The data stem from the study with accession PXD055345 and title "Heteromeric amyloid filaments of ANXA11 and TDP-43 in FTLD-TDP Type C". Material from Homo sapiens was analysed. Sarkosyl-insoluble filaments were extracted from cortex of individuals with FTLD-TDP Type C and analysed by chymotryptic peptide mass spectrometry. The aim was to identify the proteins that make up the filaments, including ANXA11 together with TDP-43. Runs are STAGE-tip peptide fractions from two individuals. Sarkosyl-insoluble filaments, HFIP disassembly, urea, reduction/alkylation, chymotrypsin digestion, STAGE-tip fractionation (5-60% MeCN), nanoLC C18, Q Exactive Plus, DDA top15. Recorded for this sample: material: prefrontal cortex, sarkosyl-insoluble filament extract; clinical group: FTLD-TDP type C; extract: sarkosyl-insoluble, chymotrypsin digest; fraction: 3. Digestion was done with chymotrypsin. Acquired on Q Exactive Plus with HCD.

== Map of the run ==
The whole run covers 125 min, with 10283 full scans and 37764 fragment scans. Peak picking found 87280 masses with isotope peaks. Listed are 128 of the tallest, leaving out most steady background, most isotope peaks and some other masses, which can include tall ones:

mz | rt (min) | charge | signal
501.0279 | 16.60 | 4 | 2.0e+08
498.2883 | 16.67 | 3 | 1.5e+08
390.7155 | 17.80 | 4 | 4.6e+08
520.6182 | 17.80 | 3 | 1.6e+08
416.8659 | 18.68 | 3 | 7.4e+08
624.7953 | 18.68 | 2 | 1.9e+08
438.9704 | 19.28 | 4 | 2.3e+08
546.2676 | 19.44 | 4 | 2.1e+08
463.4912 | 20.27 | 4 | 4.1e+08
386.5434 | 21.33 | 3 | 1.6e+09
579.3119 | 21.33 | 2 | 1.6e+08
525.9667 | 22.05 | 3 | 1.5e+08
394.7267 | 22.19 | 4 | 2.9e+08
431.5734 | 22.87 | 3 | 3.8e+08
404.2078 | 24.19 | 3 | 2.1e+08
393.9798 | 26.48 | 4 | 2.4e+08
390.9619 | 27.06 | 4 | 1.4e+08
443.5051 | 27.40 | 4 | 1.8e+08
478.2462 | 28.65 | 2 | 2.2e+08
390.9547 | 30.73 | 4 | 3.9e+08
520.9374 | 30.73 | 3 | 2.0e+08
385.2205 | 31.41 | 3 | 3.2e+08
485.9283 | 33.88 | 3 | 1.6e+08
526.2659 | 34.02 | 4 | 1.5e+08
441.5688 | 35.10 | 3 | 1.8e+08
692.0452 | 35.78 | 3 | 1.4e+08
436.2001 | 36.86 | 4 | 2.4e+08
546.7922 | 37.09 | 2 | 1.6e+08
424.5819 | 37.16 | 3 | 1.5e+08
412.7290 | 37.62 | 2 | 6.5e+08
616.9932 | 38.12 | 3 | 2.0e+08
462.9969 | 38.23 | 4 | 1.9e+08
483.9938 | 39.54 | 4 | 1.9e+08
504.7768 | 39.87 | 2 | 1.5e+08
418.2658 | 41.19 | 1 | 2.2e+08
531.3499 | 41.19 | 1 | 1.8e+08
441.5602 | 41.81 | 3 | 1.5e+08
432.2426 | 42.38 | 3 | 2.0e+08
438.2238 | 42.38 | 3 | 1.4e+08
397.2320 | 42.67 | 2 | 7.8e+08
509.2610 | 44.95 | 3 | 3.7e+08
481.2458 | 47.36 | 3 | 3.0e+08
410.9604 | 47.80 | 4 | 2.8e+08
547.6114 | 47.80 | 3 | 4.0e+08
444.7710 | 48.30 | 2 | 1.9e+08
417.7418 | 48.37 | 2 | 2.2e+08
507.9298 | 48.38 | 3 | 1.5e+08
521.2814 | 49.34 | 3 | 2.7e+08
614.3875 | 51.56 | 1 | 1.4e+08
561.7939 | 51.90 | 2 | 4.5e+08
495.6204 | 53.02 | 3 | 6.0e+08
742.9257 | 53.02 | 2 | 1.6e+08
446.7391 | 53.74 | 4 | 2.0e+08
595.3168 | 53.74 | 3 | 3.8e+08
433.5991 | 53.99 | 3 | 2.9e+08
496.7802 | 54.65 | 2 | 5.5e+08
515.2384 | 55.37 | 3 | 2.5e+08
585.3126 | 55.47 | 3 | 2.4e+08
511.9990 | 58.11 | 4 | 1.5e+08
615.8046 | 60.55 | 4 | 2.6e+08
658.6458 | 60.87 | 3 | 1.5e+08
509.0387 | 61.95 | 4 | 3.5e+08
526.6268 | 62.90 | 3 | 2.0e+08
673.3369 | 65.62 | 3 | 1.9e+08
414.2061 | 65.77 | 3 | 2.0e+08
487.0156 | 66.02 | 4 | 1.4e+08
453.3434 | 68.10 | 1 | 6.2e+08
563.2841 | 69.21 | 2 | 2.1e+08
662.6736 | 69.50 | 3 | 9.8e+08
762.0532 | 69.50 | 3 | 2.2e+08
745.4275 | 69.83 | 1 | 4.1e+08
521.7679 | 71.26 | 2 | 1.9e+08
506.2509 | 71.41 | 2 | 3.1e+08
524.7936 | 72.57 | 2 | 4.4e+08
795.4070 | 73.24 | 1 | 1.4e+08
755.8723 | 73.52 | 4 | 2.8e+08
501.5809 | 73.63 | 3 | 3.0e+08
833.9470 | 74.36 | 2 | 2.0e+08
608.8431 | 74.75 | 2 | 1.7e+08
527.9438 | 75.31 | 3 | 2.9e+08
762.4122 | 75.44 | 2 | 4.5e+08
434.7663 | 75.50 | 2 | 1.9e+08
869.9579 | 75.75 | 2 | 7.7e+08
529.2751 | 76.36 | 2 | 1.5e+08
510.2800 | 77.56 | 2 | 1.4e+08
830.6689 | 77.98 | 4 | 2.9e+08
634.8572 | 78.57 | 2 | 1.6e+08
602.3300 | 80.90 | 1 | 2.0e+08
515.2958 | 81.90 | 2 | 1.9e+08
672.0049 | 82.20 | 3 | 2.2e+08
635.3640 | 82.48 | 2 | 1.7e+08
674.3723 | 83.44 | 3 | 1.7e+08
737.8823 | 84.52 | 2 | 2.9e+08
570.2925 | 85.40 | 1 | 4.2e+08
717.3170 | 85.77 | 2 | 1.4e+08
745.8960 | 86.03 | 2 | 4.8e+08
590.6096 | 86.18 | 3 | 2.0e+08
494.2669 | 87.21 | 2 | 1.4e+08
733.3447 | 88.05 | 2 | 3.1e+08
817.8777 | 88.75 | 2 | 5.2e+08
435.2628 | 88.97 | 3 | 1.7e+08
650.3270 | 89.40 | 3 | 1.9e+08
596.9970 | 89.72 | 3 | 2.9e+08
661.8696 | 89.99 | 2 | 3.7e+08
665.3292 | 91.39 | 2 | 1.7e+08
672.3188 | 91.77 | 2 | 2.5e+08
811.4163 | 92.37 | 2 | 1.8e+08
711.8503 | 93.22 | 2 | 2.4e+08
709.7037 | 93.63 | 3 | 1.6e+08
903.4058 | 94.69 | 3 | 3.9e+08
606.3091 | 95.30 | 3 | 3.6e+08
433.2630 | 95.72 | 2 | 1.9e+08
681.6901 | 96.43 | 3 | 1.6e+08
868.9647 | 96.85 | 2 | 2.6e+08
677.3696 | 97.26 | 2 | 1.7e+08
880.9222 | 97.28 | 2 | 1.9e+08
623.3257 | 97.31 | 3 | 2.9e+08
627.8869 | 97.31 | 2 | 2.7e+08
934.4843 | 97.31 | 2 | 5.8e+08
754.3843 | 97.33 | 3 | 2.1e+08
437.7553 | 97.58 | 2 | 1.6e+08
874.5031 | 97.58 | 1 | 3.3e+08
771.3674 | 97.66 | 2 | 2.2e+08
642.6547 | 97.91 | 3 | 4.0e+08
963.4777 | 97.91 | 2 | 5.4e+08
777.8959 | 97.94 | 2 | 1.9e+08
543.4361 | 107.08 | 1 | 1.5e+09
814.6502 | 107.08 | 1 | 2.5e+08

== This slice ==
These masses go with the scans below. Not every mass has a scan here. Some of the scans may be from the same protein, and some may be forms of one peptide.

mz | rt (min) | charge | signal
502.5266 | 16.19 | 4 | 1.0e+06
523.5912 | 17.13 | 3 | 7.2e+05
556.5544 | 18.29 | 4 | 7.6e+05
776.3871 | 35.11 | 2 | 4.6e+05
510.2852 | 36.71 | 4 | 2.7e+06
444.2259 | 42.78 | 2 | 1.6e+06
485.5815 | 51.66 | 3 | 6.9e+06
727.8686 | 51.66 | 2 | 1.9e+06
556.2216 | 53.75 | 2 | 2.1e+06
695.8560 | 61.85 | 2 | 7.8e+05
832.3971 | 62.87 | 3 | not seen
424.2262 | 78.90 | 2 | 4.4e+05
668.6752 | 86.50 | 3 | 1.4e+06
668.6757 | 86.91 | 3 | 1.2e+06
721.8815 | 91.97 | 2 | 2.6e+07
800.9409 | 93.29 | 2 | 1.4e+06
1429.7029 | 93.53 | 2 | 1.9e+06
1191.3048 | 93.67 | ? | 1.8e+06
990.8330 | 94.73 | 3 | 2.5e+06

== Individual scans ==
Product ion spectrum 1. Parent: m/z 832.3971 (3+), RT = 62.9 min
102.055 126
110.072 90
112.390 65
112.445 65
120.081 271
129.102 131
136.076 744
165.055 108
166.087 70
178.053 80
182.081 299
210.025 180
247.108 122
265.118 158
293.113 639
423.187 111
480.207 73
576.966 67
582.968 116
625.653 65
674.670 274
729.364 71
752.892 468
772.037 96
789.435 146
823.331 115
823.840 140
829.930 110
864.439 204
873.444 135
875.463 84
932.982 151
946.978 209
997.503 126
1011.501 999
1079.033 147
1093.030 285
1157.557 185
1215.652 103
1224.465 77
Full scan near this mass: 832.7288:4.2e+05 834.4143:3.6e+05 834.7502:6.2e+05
Labelled peaks:
182.081 → y1 +Y
752.892 → b12^2+
829.930 → b14^2+ +PG
873.444 → b15^2+ +S
946.978 → b16^2+ +F
1011.501 → b17^2+ +E
1093.030 → b18^2+ +Y
1157.557 → b19^2+ +E
293.113 → y2-18
864.439 → b15-18^2+
102.055 → imm. E
110.072 → imm. H
120.081 → imm. F
136.076 → imm. Y
Best hit: HKEREQPPRFAQPGSFEYEY
Confidence in the match: strong, 90%
Source protein: Non-POU domain-containing octamer-binding protein (NONO, Q15233)

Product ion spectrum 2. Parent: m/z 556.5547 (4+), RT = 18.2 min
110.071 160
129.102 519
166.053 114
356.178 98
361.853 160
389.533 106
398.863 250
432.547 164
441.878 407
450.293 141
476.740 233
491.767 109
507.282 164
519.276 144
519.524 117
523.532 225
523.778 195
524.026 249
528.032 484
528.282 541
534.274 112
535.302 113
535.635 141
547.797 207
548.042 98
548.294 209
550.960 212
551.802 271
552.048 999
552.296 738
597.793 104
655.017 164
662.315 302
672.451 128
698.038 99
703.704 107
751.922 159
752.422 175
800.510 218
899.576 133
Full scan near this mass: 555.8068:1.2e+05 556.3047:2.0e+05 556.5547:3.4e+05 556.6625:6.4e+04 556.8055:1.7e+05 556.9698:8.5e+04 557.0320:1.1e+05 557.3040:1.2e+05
Labelled peaks:
672.451 → y5
800.510 → y6 +Q
899.576 → y7 +V
450.293 → y7^2+
476.740 → b7^2+
356.178 → b8^3+ +N
597.793 → b9^2+ +Q
398.863 → b9^3+
662.315 → b10^2+ +E
441.878 → b10^3+
655.017 → b15^3+
752.422 → y12-17^2+
551.802 → parent-18^4+
552.048 → parent-17^4+
110.071 → imm. H
552.296 → parent-17^4+ iso1
Best hit: RRMEELHNQEVQKRKQL picked at isotope +1
Confidence in the match: strong, 90%
Source protein: Non-POU domain-containing octamer-binding protein (NONO, Q15233)

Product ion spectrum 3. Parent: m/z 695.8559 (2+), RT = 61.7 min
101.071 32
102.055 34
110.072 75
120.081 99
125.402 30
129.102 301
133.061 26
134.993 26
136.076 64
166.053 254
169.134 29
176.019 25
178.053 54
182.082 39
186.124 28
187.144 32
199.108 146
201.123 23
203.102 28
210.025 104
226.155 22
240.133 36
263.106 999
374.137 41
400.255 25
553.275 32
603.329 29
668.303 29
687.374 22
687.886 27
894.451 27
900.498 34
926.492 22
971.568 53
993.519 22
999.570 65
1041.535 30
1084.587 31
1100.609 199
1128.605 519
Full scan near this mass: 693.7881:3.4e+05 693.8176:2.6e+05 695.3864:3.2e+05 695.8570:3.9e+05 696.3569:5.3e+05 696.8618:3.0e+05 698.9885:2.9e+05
Labelled peaks:
166.053 → y1 +M[+15.9949]
263.106 → y2 +P
1041.535 → y9
203.102 → b2 +TT
603.329 → b5 +FPR
900.498 → b8 +PVT
999.570 → b9 +V
1128.605 → b10 +E
199.108 → y2-64
374.137 → y3-18
926.492 → y8-18
971.568 → a9
1100.609 → a10
201.123 → internal VT
102.055 → imm. E
120.081 → imm. F
Best hit: TTFPRPVTVEPM[+15.9949]
Confidence in the match: very strong, 99%
Source protein: Non-POU domain-containing octamer-binding protein (NONO, Q15233)

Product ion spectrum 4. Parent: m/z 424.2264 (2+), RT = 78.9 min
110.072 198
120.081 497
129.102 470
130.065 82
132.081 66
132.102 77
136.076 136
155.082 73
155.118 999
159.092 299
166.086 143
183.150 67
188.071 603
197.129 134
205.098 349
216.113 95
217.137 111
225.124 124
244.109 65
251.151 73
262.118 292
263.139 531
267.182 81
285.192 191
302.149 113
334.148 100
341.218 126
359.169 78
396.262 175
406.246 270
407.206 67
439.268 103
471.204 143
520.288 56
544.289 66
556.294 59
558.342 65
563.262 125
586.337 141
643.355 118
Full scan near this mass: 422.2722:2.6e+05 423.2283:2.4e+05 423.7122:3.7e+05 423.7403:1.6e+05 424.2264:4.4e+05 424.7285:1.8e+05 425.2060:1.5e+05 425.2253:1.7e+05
Labelled peaks:
205.098 → y1 +W
262.118 → y2 +G
563.262 → y5 +PGF
285.192 → b3 +KGV
439.268 → b5 +PG
586.337 → b6 +F
643.355 → b7 +G
244.109 → y2-18
267.182 → b3-18
558.342 → a6
302.149 → internal PGF
359.169 → internal PGFG
120.081 → imm. F
159.092 → imm. W
Best hit: KGVPGFGW
Confidence in the match: very strong, 98%
Source protein: Lysocardiolipin acyltransferase 1 (LCLAT1, Q6UWP7)

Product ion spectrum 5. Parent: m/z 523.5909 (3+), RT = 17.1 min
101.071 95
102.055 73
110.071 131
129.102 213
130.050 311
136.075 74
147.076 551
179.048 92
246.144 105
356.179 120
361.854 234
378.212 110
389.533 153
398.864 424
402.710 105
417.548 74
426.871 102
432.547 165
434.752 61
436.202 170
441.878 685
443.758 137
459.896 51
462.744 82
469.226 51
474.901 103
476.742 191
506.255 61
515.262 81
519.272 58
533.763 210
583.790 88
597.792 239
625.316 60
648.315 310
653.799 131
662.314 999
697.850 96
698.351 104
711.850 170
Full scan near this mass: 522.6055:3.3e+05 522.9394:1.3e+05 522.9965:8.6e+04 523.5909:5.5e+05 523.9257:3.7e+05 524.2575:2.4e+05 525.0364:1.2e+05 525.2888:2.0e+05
Labelled peaks:
147.076 → y1 +Q
246.144 → y2 +V
476.742 → b7^2+
533.763 → b8^2+ +N
597.792 → b9^2+ +Q
662.314 → b10^2+ +E
711.850 → b11^2+ +V
130.050 → y1-17
653.799 → b10-17^2+
101.071 → imm. Q
102.055 → imm. E
110.071 → imm. H
Best hit: RRMEELHNQEVQ
Confidence in the match: strong, 90%
Source protein: Non-POU domain-containing octamer-binding protein (NONO, Q15233)

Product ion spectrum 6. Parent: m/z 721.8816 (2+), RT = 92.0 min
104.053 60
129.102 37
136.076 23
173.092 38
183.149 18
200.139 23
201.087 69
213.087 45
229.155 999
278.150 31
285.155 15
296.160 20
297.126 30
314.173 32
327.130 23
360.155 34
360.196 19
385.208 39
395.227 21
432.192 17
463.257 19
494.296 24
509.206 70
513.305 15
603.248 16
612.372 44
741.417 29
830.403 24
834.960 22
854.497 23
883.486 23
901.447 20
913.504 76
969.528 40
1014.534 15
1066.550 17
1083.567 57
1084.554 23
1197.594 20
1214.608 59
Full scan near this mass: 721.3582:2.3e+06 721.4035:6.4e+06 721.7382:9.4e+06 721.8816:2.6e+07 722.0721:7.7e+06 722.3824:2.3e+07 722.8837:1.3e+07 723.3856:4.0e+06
Labelled peaks:
229.155 → y2 +PL
360.196 → y3 +M
201.087 → b2 +AE
314.173 → b3 +I
385.208 → b4 +A
513.305 → b5 +K
612.372 → b6 +V
741.417 → b7 +E
854.497 → b8 +L
969.528 → b9 +D
1083.567 → b10 +N
1214.608 → b11 +M
296.160 → b3-18
1066.550 → b10-17
1197.594 → b11-17
173.092 → a2
200.139 → internal AK
104.053 → imm. M
Best hit: AEIAKVELDNMPL
Confidence in the match: very strong, 99%
Source protein: Non-POU domain-containing octamer-binding protein (NONO, Q15233)

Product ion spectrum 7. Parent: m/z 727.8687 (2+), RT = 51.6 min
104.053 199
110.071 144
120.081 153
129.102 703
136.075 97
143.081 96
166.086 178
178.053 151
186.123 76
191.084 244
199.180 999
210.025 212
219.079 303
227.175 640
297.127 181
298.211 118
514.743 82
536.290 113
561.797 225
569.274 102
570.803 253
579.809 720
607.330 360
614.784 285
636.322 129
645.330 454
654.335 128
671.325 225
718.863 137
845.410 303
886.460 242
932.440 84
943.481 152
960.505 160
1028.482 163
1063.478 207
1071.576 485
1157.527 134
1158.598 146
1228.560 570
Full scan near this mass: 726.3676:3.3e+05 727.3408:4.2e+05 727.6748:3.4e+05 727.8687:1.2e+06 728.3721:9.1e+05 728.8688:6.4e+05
Labelled peaks:
166.086 → y1 +F
297.127 → y2 +M
569.274 → y5 +GKS
1028.482 → y9
514.743 → y9^2+
1157.527 → y10 +E
1228.560 → y11 +A
614.784 → y11^2+
671.325 → y12^2+ +L
227.175 → b2 +LL
298.211 → b3 +A
886.460 → b8
943.481 → b9 +G
1071.576 → b10 +K
536.290 → b10^2+
1158.598 → b11 +S
579.809 → b11^2+
645.330 → b12^2+ +M
570.803 → b11-18^2+
636.322 → b12-18^2+
199.180 → a2
718.863 → parent-18^2+
186.123 → internal GK
191.084 → internal SM-28
219.079 → internal SM
104.053 → imm. M
120.081 → imm. F
Best hit: LLAESRSEGKSMF
Confidence in the match: very strong, 99%
Source protein: Surfeit locus protein 4 (SURF4, O15260)

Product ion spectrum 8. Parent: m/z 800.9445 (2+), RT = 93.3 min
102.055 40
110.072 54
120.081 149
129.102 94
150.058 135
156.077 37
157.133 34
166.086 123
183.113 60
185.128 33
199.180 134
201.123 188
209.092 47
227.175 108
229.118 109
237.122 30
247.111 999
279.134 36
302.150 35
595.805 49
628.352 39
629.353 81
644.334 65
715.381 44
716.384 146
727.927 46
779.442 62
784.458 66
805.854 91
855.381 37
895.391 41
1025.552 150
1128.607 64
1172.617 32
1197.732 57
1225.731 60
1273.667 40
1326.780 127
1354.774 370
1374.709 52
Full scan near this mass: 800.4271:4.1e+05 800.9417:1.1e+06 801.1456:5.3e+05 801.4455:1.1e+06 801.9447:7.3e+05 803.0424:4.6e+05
Labelled peaks:
150.058 → y1 +M
247.111 → y2 +P
1025.552 → y9
1172.617 → y10 +F
1273.667 → y11 +T
1374.709 → y12 +T
227.175 → b2 +LL
1225.731 → b11
1354.774 → b12 +E
199.180 → a2
1197.732 → a11
1326.780 → a12
183.113 → internal VT-18
201.123 → internal VT
229.118 → internal VE
102.055 → imm. E
120.081 → imm. F
Best hit: LLTTFPRPVTVEPM
Confidence in the match: very strong, 99%
Source protein: Non-POU domain-containing octamer-binding protein (NONO, Q15233)

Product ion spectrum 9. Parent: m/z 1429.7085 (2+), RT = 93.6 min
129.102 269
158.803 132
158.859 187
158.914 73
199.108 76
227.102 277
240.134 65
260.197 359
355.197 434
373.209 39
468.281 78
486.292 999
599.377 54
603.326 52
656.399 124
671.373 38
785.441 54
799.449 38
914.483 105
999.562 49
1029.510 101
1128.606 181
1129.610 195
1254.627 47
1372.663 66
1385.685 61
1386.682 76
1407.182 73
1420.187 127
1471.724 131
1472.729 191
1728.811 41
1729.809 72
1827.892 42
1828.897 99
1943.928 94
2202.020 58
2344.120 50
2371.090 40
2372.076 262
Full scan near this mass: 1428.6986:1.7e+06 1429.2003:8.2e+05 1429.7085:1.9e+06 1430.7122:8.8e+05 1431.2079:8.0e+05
Labelled peaks:
260.197 → y2 +KL
486.292 → y4 +PE
599.377 → y5 +L
656.399 → y6 +G
785.441 → y7 +E
914.483 → y8 +E
1029.510 → y9 +D
1385.685 → y12 +QLD
1728.811 → y15 +PMD
603.326 → b5
799.449 → b7 +PV
999.562 → b9 +TV
1128.606 → b10 +E
1471.724 → b13 +PMD
1827.892 → b16 +QLD
468.281 → y4-18
1420.187 → parent-17^2+
199.108 → internal EP-28
227.102 → internal EP
355.197 → internal PEK
1129.610 → b10 iso1
1386.682 → y12 iso1
1472.729 → b13 iso1
1729.809 → y15 iso1
1828.897 → b16 iso1
Best hit: TTFPRPVTVEPMDQLDDEEGLPEKL picked at isotope +2
Confidence in the match: very strong, 98%
Source protein: Non-POU domain-containing octamer-binding protein (NONO, Q15233)

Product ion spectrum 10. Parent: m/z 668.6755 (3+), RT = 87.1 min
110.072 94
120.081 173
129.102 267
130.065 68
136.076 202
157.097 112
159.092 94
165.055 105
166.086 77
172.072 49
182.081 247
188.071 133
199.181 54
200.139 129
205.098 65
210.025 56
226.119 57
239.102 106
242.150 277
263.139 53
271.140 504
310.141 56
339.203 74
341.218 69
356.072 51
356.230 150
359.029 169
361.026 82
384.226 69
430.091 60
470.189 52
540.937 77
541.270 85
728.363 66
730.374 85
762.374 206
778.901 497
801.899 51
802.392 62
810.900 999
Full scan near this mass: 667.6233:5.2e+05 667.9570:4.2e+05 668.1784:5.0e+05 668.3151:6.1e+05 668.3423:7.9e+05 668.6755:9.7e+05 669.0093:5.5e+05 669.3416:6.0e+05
Labelled peaks:
166.086 → y1 +F
762.374 → y12^2+
810.900 → y13^2+ +P
157.097 → b2 +VG
271.140 → b3 +N
384.226 → b4 +L
730.374 → y12-64^2+
778.901 → y13-64^2+
801.899 → y13-18^2+
802.392 → y13-17^2+
129.102 → a2
356.230 → a4
172.072 → internal GN
310.141 → internal PPD
120.081 → imm. F
Best hit: VGNLPPDITEEEM[+15.9949]RKLF
Confidence in the match: strong, 90%
Source protein: Non-POU domain-containing octamer-binding protein (NONO, Q15233)

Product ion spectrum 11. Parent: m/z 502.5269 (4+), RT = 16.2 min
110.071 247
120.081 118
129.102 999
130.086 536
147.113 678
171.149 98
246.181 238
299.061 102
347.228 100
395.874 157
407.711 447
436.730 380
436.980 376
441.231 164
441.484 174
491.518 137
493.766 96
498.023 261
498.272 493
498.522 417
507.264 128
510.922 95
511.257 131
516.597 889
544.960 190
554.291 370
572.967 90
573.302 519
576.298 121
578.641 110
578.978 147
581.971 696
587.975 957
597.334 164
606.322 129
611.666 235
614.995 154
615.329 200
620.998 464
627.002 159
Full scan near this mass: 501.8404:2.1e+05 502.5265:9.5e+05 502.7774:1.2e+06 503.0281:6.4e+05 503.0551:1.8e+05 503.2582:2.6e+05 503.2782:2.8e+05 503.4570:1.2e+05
Labelled peaks: nothing assigned
Best hit: unknown

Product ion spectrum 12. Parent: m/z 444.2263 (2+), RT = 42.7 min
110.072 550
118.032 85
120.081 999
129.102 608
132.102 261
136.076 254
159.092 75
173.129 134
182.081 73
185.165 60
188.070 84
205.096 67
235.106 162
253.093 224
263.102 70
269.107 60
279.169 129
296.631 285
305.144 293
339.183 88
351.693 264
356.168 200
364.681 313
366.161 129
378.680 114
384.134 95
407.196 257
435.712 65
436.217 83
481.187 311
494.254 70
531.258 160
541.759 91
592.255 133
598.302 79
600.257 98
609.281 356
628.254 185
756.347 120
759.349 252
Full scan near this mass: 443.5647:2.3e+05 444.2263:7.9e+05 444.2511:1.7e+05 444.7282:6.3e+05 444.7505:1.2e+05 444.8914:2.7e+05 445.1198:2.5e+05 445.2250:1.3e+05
Labelled peaks:
132.102 → y1 +L
279.169 → y2 +F
531.258 → y4 +HD
759.349 → y6 +PM
494.254 → b4
609.281 → b5 +D
305.144 → b5^2+
756.347 → b6 +F
378.680 → b6^2+
339.183 → b3-18
592.255 → b5-17
296.631 → b5-17^2+
435.712 → parent-17^2+
235.106 → internal DF-28
253.093 → internal HD
263.102 → internal DF
269.107 → internal MH
366.161 → internal PMH
384.134 → internal MHD
481.187 → internal PMHD
628.254 → internal PMHDF
110.072 → imm. H
120.081 → imm. F
Best hit: KPMHDFL
Confidence in the match: very strong, 99%
Source protein: Surfeit locus protein 4 (SURF4, O15260)

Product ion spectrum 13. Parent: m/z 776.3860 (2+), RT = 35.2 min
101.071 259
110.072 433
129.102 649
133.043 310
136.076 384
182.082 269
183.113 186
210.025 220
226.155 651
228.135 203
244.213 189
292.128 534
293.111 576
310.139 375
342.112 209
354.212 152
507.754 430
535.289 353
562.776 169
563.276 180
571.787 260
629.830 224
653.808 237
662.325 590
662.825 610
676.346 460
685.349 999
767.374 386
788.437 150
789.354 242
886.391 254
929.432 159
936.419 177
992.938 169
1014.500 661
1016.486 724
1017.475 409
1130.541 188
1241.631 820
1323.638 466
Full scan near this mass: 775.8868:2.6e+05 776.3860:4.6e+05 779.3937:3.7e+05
Labelled peaks:
182.082 → y1 +Y
310.139 → y2 +Q
535.289 → y4 +PK
563.276 → y9^2+
1323.638 → y11 +PT
662.325 → y11^2+
228.135 → b3 +AGV
1016.486 → b10
1241.631 → b12 +PK
685.349 → b13^2+ +Q
292.128 → y2-18
293.111 → y2-17
653.808 → y11-17^2+
676.346 → b13-18^2+
101.071 → a2
767.374 → parent-17^2+
226.155 → internal PK
354.212 → internal PKQ
136.076 → imm. Y
662.825 → y11^2+ iso1
Best hit: AGVPTMRESSPKQY picked at isotope +1
Confidence in the match: strong, 90%
Source protein: Surfeit locus protein 4 (SURF4, O15260)

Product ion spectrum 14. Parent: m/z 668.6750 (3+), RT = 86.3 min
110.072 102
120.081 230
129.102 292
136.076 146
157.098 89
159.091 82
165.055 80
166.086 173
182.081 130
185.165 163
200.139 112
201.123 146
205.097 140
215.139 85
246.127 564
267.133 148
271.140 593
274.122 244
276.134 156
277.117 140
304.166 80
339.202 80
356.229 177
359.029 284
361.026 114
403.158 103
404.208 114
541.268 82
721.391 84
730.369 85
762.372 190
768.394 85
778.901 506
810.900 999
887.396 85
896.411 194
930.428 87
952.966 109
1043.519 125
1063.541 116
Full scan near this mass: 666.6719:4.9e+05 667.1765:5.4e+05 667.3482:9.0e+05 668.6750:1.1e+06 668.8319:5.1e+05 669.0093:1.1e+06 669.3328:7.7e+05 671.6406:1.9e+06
Same precursor as scan 10. The peaks in common include scan 10's b2, b3, y1, y12^2+ and y13^2+.
Labelled peaks:
166.086 → y1 +F
762.372 → y12^2+
810.900 → y13^2+ +P
952.966 → y16^2+ +GNL
157.098 → b2 +VG
271.140 → b3 +N
778.901 → y13-64^2+
129.102 → a2
120.081 → imm. F
Best hit: VGNLPPDITEEEM[+15.9949]RKLF
Confidence in the match: strong, 85%
Runners-up: none of these, very weak, 15%
Source protein: Non-POU domain-containing octamer-binding protein (NONO, Q15233)

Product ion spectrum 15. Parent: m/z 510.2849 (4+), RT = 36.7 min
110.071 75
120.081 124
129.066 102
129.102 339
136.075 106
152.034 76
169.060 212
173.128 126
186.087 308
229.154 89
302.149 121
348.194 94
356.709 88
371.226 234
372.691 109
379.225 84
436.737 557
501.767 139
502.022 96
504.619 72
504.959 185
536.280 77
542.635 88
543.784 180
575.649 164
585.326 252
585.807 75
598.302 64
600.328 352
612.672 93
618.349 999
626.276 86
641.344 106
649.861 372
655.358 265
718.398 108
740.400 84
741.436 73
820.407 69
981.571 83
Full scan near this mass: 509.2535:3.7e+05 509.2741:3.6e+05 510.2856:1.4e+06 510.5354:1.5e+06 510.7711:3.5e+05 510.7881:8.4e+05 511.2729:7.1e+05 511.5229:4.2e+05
Labelled peaks:
379.225 → y7^2+
436.737 → y8^2+ +D
543.784 → y10^2+ +VD
600.328 → y11^2+ +I
649.861 → y12^2+ +V
585.326 → y16^3+
618.349 → y17^3+ +V
186.087 → b2 +GQ
740.400 → b7
129.102 → y1-18
169.060 → b2-17
Best hit: GQVERAVVIVDDRGRPSGK
Confidence in the match: strong, 90%
Source protein: Non-POU domain-containing octamer-binding protein (NONO, Q15233)

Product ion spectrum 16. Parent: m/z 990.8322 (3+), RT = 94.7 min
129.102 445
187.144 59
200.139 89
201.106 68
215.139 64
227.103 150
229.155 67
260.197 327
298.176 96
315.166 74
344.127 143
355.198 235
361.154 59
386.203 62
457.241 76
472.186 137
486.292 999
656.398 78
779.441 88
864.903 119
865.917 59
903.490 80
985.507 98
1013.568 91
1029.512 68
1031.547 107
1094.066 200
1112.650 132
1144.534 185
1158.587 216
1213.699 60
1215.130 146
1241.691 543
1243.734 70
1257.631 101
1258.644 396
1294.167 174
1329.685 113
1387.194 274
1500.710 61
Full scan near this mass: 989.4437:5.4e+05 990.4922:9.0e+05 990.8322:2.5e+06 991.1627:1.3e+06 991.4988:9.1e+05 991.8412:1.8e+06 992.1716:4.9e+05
Labelled peaks:
260.197 → y2 +KL
486.292 → y4 +PE
656.398 → y6 +GL
1029.512 → y9 +DEE
1144.534 → y10 +D
1257.631 → y11 +L
1500.710 → y13 +DQ
864.903 → y15^2+ +PM
215.139 → b2 +LT
1013.568 → b9
1112.650 → b10 +V
1241.691 → b11 +E
298.176 → b3-18
187.144 → a2
1213.699 → a11
227.103 → internal EP
344.127 → internal PMD
355.198 → internal PEK
472.186 → internal PMDQ
1258.644 → y11 iso1
Best hit: LTTFPRPVTVEPMDQLDDEEGLPEKL picked at isotope +1
Confidence in the match: strong, 90%
Source protein: Non-POU domain-containing octamer-binding protein (NONO, Q15233)

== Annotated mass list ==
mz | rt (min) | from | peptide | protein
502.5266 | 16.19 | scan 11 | unlabelled | -
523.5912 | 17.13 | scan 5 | RRMEELHNQEVQ | NONO
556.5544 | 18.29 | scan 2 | RRMEELHNQEVQKRKQL picked at isotope +1 | NONO
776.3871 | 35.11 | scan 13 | AGVPTMRESSPKQY picked at isotope +1 | SURF4
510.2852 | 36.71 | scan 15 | GQVERAVVIVDDRGRPSGK | NONO
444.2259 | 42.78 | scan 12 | KPMHDFL | SURF4
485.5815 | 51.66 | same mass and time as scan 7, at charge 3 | LLAESRSEGKSMF | SURF4
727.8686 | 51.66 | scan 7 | LLAESRSEGKSMF | SURF4
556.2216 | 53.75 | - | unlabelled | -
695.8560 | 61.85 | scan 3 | TTFPRPVTVEPM[+15.9949] | NONO
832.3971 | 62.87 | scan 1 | HKEREQPPRFAQPGSFEYEY | NONO
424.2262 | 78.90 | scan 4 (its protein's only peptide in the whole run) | KGVPGFGW | LCLAT1 (rests on one peptide)
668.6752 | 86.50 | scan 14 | VGNLPPDITEEEM[+15.9949]RKLF | NONO
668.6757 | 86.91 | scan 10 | VGNLPPDITEEEM[+15.9949]RKLF | NONO
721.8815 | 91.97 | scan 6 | AEIAKVELDNMPL | NONO
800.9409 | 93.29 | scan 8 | LLTTFPRPVTVEPM | NONO
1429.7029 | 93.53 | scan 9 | TTFPRPVTVEPMDQLDDEEGLPEKL picked at isotope +2 | NONO
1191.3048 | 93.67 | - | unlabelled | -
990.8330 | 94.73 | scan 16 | LTTFPRPVTVEPMDQLDDEEGLPEKL picked at isotope +1 | NONO

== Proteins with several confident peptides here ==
- Scans 1, 2, 3, 5, 6, 8, 9, 10, 14, 15 and 16: 10 peptides of Non-POU domain-containing octamer-binding protein (NONO, Q15233). These scans cover residues 78-94, 122-134, 172-190, 214-240, 248-267 and 324-340 of its 471 residues.
- Scans 7, 12 and 13: 3 peptides of Surfeit locus protein 4 (SURF4, O15260). These scans cover residues 130-156 and 229-235 of its 269 residues.